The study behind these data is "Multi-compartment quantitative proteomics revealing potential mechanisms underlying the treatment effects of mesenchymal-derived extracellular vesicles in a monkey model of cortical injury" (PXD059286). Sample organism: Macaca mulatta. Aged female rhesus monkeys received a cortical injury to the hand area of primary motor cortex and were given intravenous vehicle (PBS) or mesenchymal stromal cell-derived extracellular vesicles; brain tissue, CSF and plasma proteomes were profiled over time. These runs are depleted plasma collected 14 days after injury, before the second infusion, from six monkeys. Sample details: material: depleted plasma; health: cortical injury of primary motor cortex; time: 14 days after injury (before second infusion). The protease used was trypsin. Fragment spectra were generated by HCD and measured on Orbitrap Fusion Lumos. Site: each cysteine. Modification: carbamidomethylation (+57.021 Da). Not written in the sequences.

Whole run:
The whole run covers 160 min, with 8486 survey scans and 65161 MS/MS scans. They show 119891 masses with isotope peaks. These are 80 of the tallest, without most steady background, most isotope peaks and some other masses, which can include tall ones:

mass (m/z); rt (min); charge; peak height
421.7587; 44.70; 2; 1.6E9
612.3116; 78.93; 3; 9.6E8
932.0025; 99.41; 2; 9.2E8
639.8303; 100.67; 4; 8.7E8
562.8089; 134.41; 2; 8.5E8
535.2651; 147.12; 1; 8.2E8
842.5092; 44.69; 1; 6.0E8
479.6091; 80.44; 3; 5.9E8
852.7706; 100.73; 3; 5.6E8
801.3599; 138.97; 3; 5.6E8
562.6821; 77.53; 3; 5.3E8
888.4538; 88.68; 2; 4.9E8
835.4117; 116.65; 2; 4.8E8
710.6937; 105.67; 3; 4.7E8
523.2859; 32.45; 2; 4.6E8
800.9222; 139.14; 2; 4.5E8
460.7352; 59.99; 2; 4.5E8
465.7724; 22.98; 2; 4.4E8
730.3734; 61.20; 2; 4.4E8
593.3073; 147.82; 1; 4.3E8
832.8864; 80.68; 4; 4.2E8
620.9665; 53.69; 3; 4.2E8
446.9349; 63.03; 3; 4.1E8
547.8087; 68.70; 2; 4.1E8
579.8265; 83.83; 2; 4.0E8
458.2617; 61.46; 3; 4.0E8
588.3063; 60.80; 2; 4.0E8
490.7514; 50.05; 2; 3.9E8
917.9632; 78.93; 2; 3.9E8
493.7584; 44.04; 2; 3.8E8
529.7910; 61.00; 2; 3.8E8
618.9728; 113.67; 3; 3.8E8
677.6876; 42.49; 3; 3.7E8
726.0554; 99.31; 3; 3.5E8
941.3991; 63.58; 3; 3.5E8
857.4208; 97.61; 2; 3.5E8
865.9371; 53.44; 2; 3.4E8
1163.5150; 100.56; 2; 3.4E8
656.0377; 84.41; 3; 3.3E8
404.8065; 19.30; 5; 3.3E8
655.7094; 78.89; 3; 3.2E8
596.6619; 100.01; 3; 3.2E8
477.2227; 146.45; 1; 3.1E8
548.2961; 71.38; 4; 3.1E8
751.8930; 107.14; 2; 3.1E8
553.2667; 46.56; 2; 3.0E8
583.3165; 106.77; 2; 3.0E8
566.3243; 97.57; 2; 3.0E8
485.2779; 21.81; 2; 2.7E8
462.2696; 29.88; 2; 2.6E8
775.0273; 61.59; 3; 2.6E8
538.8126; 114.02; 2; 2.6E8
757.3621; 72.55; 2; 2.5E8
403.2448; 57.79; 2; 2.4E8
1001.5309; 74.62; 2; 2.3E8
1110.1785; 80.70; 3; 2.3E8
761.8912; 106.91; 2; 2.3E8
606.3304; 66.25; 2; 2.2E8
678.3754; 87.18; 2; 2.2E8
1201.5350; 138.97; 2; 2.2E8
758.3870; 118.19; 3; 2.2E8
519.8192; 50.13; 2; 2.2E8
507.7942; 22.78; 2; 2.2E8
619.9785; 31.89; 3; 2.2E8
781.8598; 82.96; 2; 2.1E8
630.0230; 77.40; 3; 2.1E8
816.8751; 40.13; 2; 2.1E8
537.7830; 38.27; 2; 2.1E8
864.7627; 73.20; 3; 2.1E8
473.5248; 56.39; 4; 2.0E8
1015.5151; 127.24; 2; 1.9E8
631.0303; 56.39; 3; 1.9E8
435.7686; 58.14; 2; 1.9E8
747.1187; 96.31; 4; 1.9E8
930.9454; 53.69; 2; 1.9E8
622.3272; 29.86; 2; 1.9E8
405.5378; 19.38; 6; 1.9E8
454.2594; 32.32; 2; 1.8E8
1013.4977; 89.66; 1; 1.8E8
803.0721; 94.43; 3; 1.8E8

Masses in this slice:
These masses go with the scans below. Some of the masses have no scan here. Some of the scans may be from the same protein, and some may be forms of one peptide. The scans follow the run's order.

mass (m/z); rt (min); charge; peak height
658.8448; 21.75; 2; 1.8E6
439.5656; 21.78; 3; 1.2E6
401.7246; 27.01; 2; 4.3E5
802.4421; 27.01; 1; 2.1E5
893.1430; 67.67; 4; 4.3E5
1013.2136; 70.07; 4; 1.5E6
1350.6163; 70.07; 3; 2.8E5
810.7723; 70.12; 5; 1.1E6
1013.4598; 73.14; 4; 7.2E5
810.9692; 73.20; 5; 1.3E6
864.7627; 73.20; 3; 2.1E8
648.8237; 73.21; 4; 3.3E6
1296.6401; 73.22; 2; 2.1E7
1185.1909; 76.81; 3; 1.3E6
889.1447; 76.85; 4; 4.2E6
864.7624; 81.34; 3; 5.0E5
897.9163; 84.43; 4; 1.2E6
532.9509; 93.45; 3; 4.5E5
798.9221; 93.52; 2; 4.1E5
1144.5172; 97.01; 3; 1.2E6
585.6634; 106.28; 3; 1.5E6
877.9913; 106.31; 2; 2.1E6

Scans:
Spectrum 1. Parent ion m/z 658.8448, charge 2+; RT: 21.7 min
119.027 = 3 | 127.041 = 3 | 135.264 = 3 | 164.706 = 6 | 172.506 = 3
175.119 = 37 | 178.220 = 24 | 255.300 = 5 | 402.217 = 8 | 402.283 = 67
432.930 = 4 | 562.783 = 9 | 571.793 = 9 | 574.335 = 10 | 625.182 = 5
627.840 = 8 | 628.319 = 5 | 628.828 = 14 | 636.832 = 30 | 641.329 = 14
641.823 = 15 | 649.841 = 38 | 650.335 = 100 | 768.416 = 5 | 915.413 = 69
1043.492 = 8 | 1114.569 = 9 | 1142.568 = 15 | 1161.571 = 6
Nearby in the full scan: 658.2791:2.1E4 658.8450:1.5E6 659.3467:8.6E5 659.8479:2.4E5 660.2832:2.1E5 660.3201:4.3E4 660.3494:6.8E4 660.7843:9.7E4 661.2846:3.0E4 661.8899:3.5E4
Top candidate: TGSRFGHGDKVR (confidence 99%)
Source protein: Complement C2 (C2, F6YJW2)
Peaks accounted for: 650.335 -> parent-NH3++, 915.413 -> b9, 402.283 -> y3, 649.841 -> parent-H2O++, 175.119 -> y1, 1142.568 -> b11, 574.335 -> y5, 571.793 -> b11++, 562.783 -> b11-H2O++, 1043.492 -> b10, 402.217 -> b4, 768.416 -> y7

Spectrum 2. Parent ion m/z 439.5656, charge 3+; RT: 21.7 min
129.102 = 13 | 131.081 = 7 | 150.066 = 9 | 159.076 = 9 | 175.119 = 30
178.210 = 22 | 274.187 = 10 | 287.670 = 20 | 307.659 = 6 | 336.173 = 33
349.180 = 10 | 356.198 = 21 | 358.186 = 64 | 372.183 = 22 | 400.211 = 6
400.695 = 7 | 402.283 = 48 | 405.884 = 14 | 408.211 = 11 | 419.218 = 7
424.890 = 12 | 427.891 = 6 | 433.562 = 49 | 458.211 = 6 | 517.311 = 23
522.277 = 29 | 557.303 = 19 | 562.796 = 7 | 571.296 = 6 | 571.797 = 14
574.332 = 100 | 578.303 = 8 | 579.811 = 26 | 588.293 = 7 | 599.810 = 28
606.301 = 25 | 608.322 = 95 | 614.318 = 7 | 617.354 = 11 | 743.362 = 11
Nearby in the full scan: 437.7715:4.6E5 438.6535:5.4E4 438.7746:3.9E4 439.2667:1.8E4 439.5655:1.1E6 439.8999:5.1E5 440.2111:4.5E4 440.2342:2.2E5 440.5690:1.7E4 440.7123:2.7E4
The same neutral mass as scan 1, in a different charge state and at about the same time. Recurring here: that scan's y1, y3 and y5.
Top candidate: TGSRFGHGDKVR (confidence 99%)
Source protein: Complement C2 (C2, F6YJW2)
Peaks accounted for: 574.332 -> y5, 608.322 -> y11++, 433.562 -> parent-H2O+++, 402.283 -> y3, 175.119 -> y1, 599.810 -> y11-NH3++, 579.811 -> y10++, 606.301 -> b6, 517.311 -> y4, 372.183 -> b7++, 356.198 -> y6++, 287.670 -> y5++, 557.303 -> y5-NH3, 405.884 -> y11+++, 743.362 -> b7, 274.187 -> y2, 159.076 -> b2, 578.303 -> a6, 131.081 -> a2, 400.695 -> b8++, 588.293 -> b6-H2O, 571.296 -> y10-NH3++, 458.211 -> b9++

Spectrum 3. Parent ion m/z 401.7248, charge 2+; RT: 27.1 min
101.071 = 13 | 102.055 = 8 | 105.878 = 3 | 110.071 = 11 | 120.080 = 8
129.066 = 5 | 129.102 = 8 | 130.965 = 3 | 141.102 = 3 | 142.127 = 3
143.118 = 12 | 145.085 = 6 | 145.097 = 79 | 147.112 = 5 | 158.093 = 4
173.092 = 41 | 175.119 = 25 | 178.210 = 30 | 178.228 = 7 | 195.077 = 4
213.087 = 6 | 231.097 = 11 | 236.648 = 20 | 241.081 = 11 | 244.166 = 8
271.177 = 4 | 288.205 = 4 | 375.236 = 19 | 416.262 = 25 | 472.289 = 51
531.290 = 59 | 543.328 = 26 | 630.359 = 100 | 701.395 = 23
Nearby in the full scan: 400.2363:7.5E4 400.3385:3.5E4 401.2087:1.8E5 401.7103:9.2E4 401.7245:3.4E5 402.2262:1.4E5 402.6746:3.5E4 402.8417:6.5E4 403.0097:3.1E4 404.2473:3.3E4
Top candidate: TAVDQIR (confidence 99%)
Source protein: Complement C2 (C2, F6YJW2)
Peaks accounted for: 630.359 -> y5, 145.097 -> a2, 531.290 -> y4, 173.092 -> b2, 175.119 -> y1, 416.262 -> y3, 701.395 -> y6, 101.071 -> immonium Q, 244.166 -> a3, 288.205 -> y2, 271.177 -> y2-NH3, 158.093 -> y1-NH3

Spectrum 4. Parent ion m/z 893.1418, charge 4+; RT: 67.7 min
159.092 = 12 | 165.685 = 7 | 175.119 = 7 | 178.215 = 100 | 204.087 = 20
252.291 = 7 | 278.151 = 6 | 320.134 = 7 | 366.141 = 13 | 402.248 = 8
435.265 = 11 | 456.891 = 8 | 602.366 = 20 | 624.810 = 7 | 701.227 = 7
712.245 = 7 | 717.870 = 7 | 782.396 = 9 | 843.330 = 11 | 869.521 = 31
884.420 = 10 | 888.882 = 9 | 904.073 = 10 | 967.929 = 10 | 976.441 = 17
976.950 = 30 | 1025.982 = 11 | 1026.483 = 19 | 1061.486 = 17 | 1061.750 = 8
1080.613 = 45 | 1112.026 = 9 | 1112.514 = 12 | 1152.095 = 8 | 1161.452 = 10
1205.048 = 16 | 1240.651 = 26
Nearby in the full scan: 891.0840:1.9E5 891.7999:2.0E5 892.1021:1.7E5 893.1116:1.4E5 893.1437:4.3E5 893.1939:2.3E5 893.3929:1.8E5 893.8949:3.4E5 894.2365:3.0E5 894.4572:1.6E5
Top candidate: QCRPNGM(ox)WDGETAVCDNGAGHCPNPGISLGAVR (confidence 90%)
Source protein: a variant or close relative of Complement C2 (C2, F6YJW2)
Peaks accounted for: 1080.613 -> y11, 869.521 -> y9, 976.950 -> y19++ isotope, 1240.651 -> y12, 602.366 -> y6, 1026.483 -> y20++ isotope, 1061.486 -> y21++, 976.441 -> y19++, 1205.048 -> y24++, 159.092 -> immonium W, 1025.982 -> y20++, 843.330 -> b7-NH3, 435.265 -> y9++, 904.073 -> y26+++, 967.929 -> y19-NH3++, 1161.452 -> b9, 888.882 -> parent-NH3++++, 1112.026 -> y22++, 402.248 -> y4, 717.870 -> y14++, 175.119 -> y1, 320.134 -> b5-NH3++

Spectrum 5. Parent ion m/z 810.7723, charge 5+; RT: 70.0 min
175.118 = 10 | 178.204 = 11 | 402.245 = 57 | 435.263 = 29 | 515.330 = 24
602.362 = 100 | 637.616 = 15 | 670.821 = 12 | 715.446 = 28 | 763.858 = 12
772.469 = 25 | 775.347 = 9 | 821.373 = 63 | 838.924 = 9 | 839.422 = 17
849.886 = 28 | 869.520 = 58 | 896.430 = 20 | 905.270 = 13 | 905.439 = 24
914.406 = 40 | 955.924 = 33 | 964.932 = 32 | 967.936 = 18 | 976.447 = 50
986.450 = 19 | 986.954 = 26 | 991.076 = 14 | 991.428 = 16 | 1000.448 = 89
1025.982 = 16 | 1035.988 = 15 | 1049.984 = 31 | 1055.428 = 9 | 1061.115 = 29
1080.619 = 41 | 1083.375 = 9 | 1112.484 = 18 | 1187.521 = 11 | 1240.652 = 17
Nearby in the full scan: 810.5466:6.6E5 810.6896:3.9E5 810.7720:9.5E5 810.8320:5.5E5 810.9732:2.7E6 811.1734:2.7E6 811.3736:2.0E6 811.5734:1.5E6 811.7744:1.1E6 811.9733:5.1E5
Compared with scan 4, the neutral mass is about 480.29 Da heavier. The peaks in common include that scan's y4, y6, y9, y9++, y11, y12, y19++ and y20++.
Top candidate: GSPVRQCRPNGMWDGETAVCDNGAGHCPNPGISLGAVR (confidence 99%)
Source protein: a variant or close relative of Complement C2 (C2, F6YJW2)
Peaks accounted for: 602.362 -> y6, 1000.448 -> b18++, 821.373 -> b14++, 869.520 -> y9, 402.245 -> y4, 976.447 -> y19++, 1080.619 -> y11, 914.406 -> b16++, 955.924 -> b17-H2O++, 964.932 -> b17++, 1049.984 -> b19++, 1061.115 -> b29+++, 435.263 -> y9++, 715.446 -> y7, 849.886 -> b15++, 772.469 -> y8, 515.330 -> y5, 896.430 -> y18++, 1112.484 -> b31+++, 967.936 -> y19-NH3++, 1240.652 -> y12, 839.422 -> y17++ isotope, 1025.982 -> y20++, 763.858 -> b13++, 670.821 -> b12++, 1187.521 -> b21++, 175.118 -> y1, 838.924 -> y17++

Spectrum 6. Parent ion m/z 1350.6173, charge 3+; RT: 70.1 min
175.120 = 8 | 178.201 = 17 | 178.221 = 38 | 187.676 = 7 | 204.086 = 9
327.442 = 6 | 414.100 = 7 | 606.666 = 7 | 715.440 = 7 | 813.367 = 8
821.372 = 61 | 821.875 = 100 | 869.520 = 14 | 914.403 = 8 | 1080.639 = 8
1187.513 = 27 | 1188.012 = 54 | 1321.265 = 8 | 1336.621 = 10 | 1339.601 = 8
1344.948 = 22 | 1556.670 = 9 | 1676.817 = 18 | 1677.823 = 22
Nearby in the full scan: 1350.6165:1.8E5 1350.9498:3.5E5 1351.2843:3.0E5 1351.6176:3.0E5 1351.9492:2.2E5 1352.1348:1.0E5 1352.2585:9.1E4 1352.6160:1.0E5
The same neutral mass as scan 5, in a different charge state and at about the same time. Shared peaks include scan 5's b14++, b16++, b21++, y1, y7 and y9.
Top candidate: GSPVRQCRPNGMWDGETAVCDNGAGHCPNPGISLGAVR (confidence 60%); or other (confidence 40%)
Source protein: a variant or close relative of Complement C2 (C2, F6YJW2), if the peptide is right
Peaks accounted for: 821.875 -> b14++ isotope, 821.372 -> b14++, 1188.012 -> b21++ isotope, 1187.513 -> b21++, 1344.948 -> parent-NH3+++, 1677.823 -> y17 isotope, 1676.817 -> y17, 869.520 -> y9, 914.403 -> b16++, 175.120 -> y1, 715.440 -> y7

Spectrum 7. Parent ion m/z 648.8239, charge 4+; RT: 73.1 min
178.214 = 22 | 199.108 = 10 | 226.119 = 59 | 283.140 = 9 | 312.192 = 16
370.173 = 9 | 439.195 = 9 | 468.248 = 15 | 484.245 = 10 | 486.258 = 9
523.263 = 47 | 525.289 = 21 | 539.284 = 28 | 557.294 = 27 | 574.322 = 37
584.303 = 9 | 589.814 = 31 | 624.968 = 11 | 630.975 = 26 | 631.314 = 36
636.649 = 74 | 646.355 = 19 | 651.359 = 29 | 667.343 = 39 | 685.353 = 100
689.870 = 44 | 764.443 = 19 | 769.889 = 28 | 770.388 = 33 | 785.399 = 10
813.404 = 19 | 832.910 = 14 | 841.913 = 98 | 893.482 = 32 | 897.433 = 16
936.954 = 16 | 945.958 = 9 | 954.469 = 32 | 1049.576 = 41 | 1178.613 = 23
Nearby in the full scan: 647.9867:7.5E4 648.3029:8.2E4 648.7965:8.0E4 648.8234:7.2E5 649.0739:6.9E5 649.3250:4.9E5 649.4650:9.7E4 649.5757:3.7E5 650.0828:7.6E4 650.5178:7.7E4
Top candidate: TPLSSAQPQGSCSLEGVEIKGGSFR (confidence 99%)
Source protein: Complement C2 (C2, F6YJW2)
Peaks accounted for: 685.353 -> b7, 841.913 -> y16++, 636.649 -> y18+++, 226.119 -> int(QP), 523.263 -> y5, 689.870 -> y13++, 1049.576 -> y10, 667.343 -> b7-H2O, 770.388 -> y14++ isotope, 893.482 -> y8, 954.469 -> y18++, 589.814 -> y11++, 651.359 -> y6, 539.284 -> b6-H2O, 769.889 -> y14++, 557.294 -> b6, 1178.613 -> y11, 525.289 -> y10++, 813.404 -> y15++, 646.355 -> y12++, 764.443 -> y7, 897.433 -> y17-NH3++, 312.192 -> b3, 468.248 -> b5-H2O, 832.910 -> y16-H2O++, 199.108 -> b2, 283.140 -> int(PQG), 486.258 -> b5, 945.958 -> y18-NH3++, 370.173 -> int(PQGS), 584.303 -> int(PLSSAQ)

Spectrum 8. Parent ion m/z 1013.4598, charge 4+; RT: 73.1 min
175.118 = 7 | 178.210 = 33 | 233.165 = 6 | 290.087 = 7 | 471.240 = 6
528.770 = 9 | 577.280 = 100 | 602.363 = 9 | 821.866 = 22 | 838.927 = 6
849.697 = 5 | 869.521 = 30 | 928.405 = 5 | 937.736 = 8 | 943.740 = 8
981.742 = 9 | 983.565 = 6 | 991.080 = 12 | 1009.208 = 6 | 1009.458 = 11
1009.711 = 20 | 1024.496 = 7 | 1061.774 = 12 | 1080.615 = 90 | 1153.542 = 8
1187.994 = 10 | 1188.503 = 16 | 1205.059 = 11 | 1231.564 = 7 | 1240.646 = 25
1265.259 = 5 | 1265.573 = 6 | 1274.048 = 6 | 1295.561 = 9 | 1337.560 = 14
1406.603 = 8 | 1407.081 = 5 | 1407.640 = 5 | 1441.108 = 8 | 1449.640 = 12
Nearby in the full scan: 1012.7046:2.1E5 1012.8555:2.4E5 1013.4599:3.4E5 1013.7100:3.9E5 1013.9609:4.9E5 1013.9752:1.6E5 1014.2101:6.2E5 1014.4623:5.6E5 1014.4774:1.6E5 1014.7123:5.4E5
Relative to scan 5, this peptide measures about 0.98 Da heavier. Recurring here: that scan's y1, y6, y9, y11, y12 and y17++. Moved by the same mass, divided by the ion's charge: that scan's b14++ to 821.866, b21++ to 1187.994.
Top candidate: GSPVRQCRPN(deam)GMWDGETAVCDNGAGHCPNPGISLGAVR (confidence 90%)
Source protein: a variant or close relative of Complement C2 (C2, F6YJW2)
Peaks accounted for: 577.280 -> b10++, 1080.615 -> y11, 869.521 -> y9, 1240.646 -> y12, 821.866 -> b14++, 1009.711 -> parent-NH3++++ 2nd isotope, 1188.503 -> b21++ isotope, 1337.560 -> b25++, 991.080 -> b27+++, 1449.640 -> y28++, 1009.458 -> parent-NH3++++ isotope, 1205.059 -> y24++, 1187.994 -> b21++, 602.363 -> y6, 1153.542 -> b10, 1441.108 -> y28-NH3++, 937.736 -> b26+++, 175.118 -> y1, 1009.208 -> parent-NH3++++, 838.927 -> y17++, 983.565 -> y10, 471.240 -> b8++

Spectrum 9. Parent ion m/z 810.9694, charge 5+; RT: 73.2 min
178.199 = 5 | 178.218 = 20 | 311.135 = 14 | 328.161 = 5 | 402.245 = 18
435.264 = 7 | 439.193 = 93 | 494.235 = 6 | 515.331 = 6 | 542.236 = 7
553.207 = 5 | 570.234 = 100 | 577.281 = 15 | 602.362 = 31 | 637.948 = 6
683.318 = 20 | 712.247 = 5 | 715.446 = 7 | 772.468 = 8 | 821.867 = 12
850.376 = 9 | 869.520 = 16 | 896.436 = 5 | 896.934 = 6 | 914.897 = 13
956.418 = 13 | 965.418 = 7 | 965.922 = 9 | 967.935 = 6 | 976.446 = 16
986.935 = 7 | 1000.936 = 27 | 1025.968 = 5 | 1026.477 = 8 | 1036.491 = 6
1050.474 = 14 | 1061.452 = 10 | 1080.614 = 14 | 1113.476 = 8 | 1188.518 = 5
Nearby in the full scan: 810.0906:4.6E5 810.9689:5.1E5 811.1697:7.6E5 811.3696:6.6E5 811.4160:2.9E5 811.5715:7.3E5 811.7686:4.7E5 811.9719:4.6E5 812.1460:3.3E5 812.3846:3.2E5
The same neutral mass as scan 8, at another charge and at about the same time. Shared peaks include scan 8's b10++, b14++, y6, y9 and y11.
Top candidate: GSPVRQCRPN(deam)GMWDGETAVCDNGAGHCPNPGISLGAVR (confidence 85%); or other (confidence 15%)
Source protein: a variant or close relative of Complement C2 (C2, F6YJW2)
Peaks accounted for: 602.362 -> y6, 1000.936 -> b18++, 402.245 -> y4, 869.520 -> y9, 976.446 -> y19++, 577.281 -> b10++, 1050.474 -> b19++, 1080.614 -> y11, 956.418 -> b17-H2O++, 914.897 -> b16++, 821.867 -> b14++, 965.922 -> b17++ isotope, 850.376 -> b15++, 772.468 -> y8, 435.264 -> y9++, 715.446 -> y7, 965.418 -> b17++, 896.934 -> y18++ isotope, 515.331 -> y5, 967.935 -> y19-NH3++, 896.436 -> y18++

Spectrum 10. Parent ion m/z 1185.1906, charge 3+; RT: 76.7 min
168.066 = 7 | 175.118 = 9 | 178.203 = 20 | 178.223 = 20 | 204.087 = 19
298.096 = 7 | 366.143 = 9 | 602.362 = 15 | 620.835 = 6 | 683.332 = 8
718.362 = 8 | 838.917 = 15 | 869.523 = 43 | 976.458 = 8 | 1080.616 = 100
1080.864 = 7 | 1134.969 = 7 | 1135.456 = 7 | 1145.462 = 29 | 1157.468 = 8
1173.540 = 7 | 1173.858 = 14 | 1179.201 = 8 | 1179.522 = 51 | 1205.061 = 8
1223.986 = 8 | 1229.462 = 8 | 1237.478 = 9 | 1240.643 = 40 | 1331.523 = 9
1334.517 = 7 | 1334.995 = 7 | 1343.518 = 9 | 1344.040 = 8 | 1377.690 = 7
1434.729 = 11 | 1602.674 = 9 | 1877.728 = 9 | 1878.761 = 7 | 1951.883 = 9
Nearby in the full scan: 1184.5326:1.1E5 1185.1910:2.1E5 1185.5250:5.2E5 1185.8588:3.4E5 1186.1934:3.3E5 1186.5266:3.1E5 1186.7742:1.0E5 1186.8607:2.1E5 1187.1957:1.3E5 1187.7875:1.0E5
Relative to scan 4, this peptide measures about 15.99 Da lighter. The peaks in common include that scan's y1, y6, y9, y11, y12, y19++ and y24++. Shifted by that mass: that scan's b9 to 1145.462.
Top candidate: QCRPNGMWDGETAVCDNGAGHCPNPGISLGAVR (confidence 90%)
Source protein: a variant or close relative of Complement C2 (C2, F6YJW2)
Peaks accounted for: 1080.616 -> y11, 1179.522 -> parent-NH3+++, 869.523 -> y9, 1240.643 -> y12, 1145.462 -> b9, 602.362 -> y6, 838.917 -> y17++, 1434.729 -> y14, 1331.523 -> b11, 1877.728 -> b16, 1602.674 -> b14, 1951.883 -> y19, 1237.478 -> b22++, 175.118 -> y1, 976.458 -> y19++, 1205.061 -> y24++, 1157.468 -> b21++, 1179.201 -> parent-H2O+++, 1377.690 -> y13, 1334.517 -> b24-NH3++, 298.096 -> int(HC), 620.835 -> y12++

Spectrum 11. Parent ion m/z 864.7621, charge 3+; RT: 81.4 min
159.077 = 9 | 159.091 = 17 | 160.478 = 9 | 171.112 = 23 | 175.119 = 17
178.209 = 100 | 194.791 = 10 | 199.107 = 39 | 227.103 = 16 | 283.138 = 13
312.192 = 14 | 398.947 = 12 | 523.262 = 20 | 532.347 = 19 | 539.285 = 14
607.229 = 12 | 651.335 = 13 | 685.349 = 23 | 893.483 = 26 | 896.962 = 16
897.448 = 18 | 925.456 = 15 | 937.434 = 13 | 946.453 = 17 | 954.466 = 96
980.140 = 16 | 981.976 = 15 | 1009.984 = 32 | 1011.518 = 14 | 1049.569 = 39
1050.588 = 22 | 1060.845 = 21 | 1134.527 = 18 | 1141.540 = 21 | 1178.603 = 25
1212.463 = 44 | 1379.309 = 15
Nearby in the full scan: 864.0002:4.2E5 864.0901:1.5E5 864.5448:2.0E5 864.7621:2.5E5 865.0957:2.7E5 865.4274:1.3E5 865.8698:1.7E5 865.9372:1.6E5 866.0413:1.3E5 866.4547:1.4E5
The same neutral mass as scan 7, at another charge, but 8 min later. Shared peaks include that scan's b2, b3, b7, y5, y8, y10, y11 and y18++.
Top candidate: TPLSSAQPQGSCSLEGVEIKGGSFR (confidence 90%)
Source protein: Complement C2 (C2, F6YJW2)
Peaks accounted for: 954.466 -> y18++, 199.107 -> b2, 1049.569 -> y10, 1009.984 -> y19-NH3++, 893.483 -> y8, 1178.603 -> y11, 171.112 -> a2, 685.349 -> b7, 523.262 -> y5, 175.119 -> y1, 539.285 -> b6-H2O, 312.192 -> b3, 283.138 -> int(PQG), 159.077 -> int(SA)

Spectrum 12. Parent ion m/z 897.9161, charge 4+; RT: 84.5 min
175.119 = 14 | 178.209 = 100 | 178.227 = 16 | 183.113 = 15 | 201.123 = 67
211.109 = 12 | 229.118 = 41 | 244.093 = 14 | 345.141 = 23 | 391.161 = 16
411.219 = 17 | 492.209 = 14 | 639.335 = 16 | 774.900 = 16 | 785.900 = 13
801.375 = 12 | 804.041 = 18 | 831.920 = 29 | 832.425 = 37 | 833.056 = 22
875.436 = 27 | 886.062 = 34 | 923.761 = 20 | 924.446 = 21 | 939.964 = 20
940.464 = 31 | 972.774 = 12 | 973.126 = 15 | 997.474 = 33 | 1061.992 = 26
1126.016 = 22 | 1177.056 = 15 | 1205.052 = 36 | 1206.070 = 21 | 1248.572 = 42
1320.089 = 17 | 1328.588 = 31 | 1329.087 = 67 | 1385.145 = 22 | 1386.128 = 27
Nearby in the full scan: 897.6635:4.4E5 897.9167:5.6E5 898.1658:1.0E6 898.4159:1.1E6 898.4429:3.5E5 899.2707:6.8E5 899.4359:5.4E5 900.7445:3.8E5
Top candidate: EVVTDQFLCSGTQEDESPCKGESGGAVFLERR as its M+1 isotope (confidence 90%)
Source protein: a variant or close relative of Complement C2 (C2, F6YJW2)
Peaks accounted for: 1329.087 -> y24++ isotope, 201.123 -> a2, 1248.572 -> y23++, 229.118 -> b2, 832.425 -> y15++ isotope, 1205.052 -> y22++, 886.062 -> y24+++, 997.474 -> y18++, 940.464 -> y17++ isotope, 1328.588 -> y24++, 831.920 -> y15++, 875.436 -> y16++, 1061.992 -> y19++, 345.141 -> int(TDQ), 1126.016 -> y20++, 1385.145 -> y25++, 939.964 -> y17++, 923.761 -> y25+++, 411.219 -> b4-H2O, 1320.089 -> y24-NH3++, 639.335 -> y12++, 391.161 -> int(DQF), 244.093 -> int(DQ), 175.119 -> y1, 492.209 -> int(TDQF), 211.109 -> b2-H2O, 801.375 -> b7-H2O, 972.774 -> y26+++

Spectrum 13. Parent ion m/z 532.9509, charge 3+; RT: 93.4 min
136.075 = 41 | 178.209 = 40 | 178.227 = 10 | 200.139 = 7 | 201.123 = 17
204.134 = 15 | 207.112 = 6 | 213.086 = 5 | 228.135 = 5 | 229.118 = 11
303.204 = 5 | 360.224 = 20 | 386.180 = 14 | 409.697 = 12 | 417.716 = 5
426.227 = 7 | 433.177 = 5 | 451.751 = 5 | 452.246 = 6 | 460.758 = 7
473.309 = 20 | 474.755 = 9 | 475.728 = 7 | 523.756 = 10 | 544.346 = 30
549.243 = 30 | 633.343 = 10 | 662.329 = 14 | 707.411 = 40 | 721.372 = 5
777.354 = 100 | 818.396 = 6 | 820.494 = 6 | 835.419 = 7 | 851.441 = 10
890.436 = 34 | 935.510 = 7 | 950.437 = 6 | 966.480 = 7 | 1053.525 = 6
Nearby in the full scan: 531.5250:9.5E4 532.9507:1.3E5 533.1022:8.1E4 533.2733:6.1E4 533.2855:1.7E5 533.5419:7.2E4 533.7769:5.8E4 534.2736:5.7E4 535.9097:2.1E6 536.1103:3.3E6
Top candidate: RNDYLDIYAIGVGK (confidence 99%)
Source protein: Complement C2 (C2, F6YJW2)
Peaks accounted for: 777.354 -> b6, 136.075 -> immonium Y, 707.411 -> y7, 890.436 -> b7, 544.346 -> y6, 549.243 -> b4, 473.309 -> y5, 360.224 -> y4, 201.123 -> int(LD-CO), 204.134 -> y2, 386.180 -> b3, 662.329 -> b5, 229.118 -> int(LD), 820.494 -> y8, 303.204 -> y3

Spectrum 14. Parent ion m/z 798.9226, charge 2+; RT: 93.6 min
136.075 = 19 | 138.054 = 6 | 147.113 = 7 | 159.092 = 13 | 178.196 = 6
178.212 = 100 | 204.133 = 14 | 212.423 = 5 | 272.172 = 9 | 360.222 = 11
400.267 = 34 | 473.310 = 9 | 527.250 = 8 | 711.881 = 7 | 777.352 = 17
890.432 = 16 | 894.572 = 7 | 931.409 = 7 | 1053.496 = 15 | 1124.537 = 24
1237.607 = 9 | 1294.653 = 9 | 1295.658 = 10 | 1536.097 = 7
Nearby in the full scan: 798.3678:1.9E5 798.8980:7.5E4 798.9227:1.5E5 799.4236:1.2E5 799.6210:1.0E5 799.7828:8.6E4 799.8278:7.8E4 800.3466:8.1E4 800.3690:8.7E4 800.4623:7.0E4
Same neutral mass as scan 13, in a different charge state and at about the same time. The peaks in common include that scan's b6, b7, y2, y4 and y5.
Top candidate: RNDYLDIYAIGVGK (confidence 99%)
Source protein: Complement C2 (C2, F6YJW2)
Peaks accounted for: 1124.537 -> b9, 136.075 -> immonium Y, 777.352 -> b6, 890.432 -> b7, 1053.496 -> b8, 204.133 -> y2, 360.222 -> y4, 1295.658 -> b11 isotope, 1294.653 -> b11, 473.310 -> y5, 1237.607 -> b10, 527.250 -> b8++, 147.113 -> y1

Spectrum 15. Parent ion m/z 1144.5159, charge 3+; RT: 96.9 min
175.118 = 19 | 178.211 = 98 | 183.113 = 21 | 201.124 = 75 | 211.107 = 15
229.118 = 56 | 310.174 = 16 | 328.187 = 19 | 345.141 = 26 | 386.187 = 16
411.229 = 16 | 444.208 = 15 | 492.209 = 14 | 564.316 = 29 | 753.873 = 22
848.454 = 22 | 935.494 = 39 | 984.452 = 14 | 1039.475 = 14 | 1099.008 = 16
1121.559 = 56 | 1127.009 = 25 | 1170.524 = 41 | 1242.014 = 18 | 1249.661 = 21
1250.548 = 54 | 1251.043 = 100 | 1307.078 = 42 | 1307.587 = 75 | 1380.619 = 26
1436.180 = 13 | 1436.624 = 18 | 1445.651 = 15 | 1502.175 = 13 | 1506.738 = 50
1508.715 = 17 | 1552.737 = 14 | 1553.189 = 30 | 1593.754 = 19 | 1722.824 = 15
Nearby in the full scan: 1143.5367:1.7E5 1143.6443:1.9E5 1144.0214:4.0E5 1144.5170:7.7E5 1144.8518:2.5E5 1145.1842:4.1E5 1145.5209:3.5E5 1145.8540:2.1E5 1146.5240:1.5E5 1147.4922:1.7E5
Top candidate: EVVTDQFLCSGTQEDESPCKGESGGAVFLER (confidence 99%)
Source protein: a variant or close relative of Complement C2 (C2, F6YJW2)
Peaks accounted for: 1251.043 -> y23++ isotope, 201.124 -> a2, 1307.587 -> y24++ isotope, 229.118 -> b2, 1121.559 -> y11, 1250.548 -> y23++, 1506.738 -> y14, 1307.078 -> y24++, 1170.524 -> y22++, 935.494 -> y9, 564.316 -> y4, 1380.619 -> y25++, 345.141 -> int(TDQ), 1127.009 -> y21++, 753.873 -> y14++, 848.454 -> y8, 1249.661 -> y12, 1593.754 -> y15, 175.118 -> y1, 328.187 -> b3, 1242.014 -> y23-NH3++, 386.187 -> int(PCK), 310.174 -> b3-H2O, 411.229 -> b4-H2O, 1722.824 -> y16, 211.107 -> b2-H2O, 444.208 -> int(VTDQ), 492.209 -> int(TDQF), 1039.475 -> y19-NH3++, 1502.175 -> y27++

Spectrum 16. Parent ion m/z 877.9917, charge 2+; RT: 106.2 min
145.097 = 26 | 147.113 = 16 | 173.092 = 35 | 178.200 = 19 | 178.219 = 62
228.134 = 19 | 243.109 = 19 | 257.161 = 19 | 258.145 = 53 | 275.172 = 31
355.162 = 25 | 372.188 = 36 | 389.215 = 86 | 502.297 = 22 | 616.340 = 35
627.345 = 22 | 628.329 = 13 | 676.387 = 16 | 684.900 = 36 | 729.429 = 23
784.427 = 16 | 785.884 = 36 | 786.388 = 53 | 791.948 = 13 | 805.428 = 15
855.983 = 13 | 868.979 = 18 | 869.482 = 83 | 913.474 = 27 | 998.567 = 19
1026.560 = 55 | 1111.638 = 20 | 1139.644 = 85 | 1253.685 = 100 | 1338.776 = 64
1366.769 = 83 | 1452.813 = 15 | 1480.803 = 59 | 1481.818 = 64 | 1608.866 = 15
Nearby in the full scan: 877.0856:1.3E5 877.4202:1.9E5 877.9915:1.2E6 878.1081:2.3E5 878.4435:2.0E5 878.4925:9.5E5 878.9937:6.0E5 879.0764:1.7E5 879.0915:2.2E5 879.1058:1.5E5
Top candidate: TAVDQIREILNINQK (confidence 99%)
Source protein: Complement C2 (C2, F6YJW2)
Peaks accounted for: 1253.685 -> b11, 389.215 -> y3, 1139.644 -> b10, 1366.769 -> b12, 869.482 -> parent-NH3++, 1338.776 -> a12, 1481.818 -> b13 isotope, 1480.803 -> b13, 1026.560 -> b9, 258.145 -> y2-NH3, 684.900 -> y11++, 372.188 -> y3-NH3, 173.092 -> b2, 616.340 -> y5, 275.172 -> y2, 913.474 -> b8, 145.097 -> a2, 729.429 -> y6, 502.297 -> y4, 627.345 -> b11++, 1111.638 -> a10, 228.134 -> int(LN), 257.161 -> y2-H2O, 998.567 -> a9, 243.109 -> int(NQ), 868.979 -> parent-H2O++, 147.113 -> y1, 676.387 -> y11-NH3++, 784.427 -> b7, 1608.866 -> b14, 1452.813 -> a13, 791.948 -> y13++, 628.329 -> b6

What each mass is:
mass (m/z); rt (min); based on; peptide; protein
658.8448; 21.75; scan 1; TGSRFGHGDKVR; Complement C2 (F6YJW2)
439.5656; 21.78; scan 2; TGSRFGHGDKVR; Complement C2 (F6YJW2)
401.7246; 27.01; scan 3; TAVDQIR; Complement C2 (F6YJW2)
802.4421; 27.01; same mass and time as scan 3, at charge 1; TAVDQIR; Complement C2 (F6YJW2)
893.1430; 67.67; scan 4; QCRPNGM(ox)WDGETAVCDNGAGHCPNPGISLGAVR; a variant or close relative of Complement C2 (F6YJW2)
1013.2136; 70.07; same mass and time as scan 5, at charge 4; GSPVRQCRPNGMWDGETAVCDNGAGHCPNPGISLGAVR; a variant or close relative of Complement C2 (F6YJW2)
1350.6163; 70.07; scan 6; GSPVRQCRPNGMWDGETAVCDNGAGHCPNPGISLGAVR (uncertain); a variant or close relative of Complement C2 (F6YJW2), if the peptide is right
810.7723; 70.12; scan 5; GSPVRQCRPNGMWDGETAVCDNGAGHCPNPGISLGAVR; a variant or close relative of Complement C2 (F6YJW2)
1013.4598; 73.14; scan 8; GSPVRQCRPN(deam)GMWDGETAVCDNGAGHCPNPGISLGAVR; a variant or close relative of Complement C2 (F6YJW2)
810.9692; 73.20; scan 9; GSPVRQCRPN(deam)GMWDGETAVCDNGAGHCPNPGISLGAVR; a variant or close relative of Complement C2 (F6YJW2)
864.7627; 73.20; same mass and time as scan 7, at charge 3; TPLSSAQPQGSCSLEGVEIKGGSFR; Complement C2 (F6YJW2)
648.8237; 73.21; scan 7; TPLSSAQPQGSCSLEGVEIKGGSFR; Complement C2 (F6YJW2)
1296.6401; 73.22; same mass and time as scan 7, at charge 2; TPLSSAQPQGSCSLEGVEIKGGSFR; Complement C2 (F6YJW2)
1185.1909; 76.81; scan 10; QCRPNGMWDGETAVCDNGAGHCPNPGISLGAVR; a variant or close relative of Complement C2 (F6YJW2)
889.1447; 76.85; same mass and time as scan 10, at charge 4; QCRPNGMWDGETAVCDNGAGHCPNPGISLGAVR; a variant or close relative of Complement C2 (F6YJW2)
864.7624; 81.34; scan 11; TPLSSAQPQGSCSLEGVEIKGGSFR; Complement C2 (F6YJW2)
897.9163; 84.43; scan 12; EVVTDQFLCSGTQEDESPCKGESGGAVFLERR as its M+1 isotope; a variant or close relative of Complement C2 (F6YJW2)
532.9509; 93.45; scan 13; RNDYLDIYAIGVGK; Complement C2 (F6YJW2)
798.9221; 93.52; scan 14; RNDYLDIYAIGVGK; Complement C2 (F6YJW2)
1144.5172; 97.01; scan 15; EVVTDQFLCSGTQEDESPCKGESGGAVFLER; a variant or close relative of Complement C2 (F6YJW2)
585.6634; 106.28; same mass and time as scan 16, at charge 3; TAVDQIREILNINQK; Complement C2 (F6YJW2)
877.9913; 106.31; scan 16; TAVDQIREILNINQK; Complement C2 (F6YJW2)

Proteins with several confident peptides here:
- Scans 1, 2, 3, 4, 5, 7, 8, 9, 10, 11, 12, 13, 14, 15 and 16: 9 peptides of Complement C2 (C2, F6YJW2) or of its close relatives. Scan 6 may belong here too.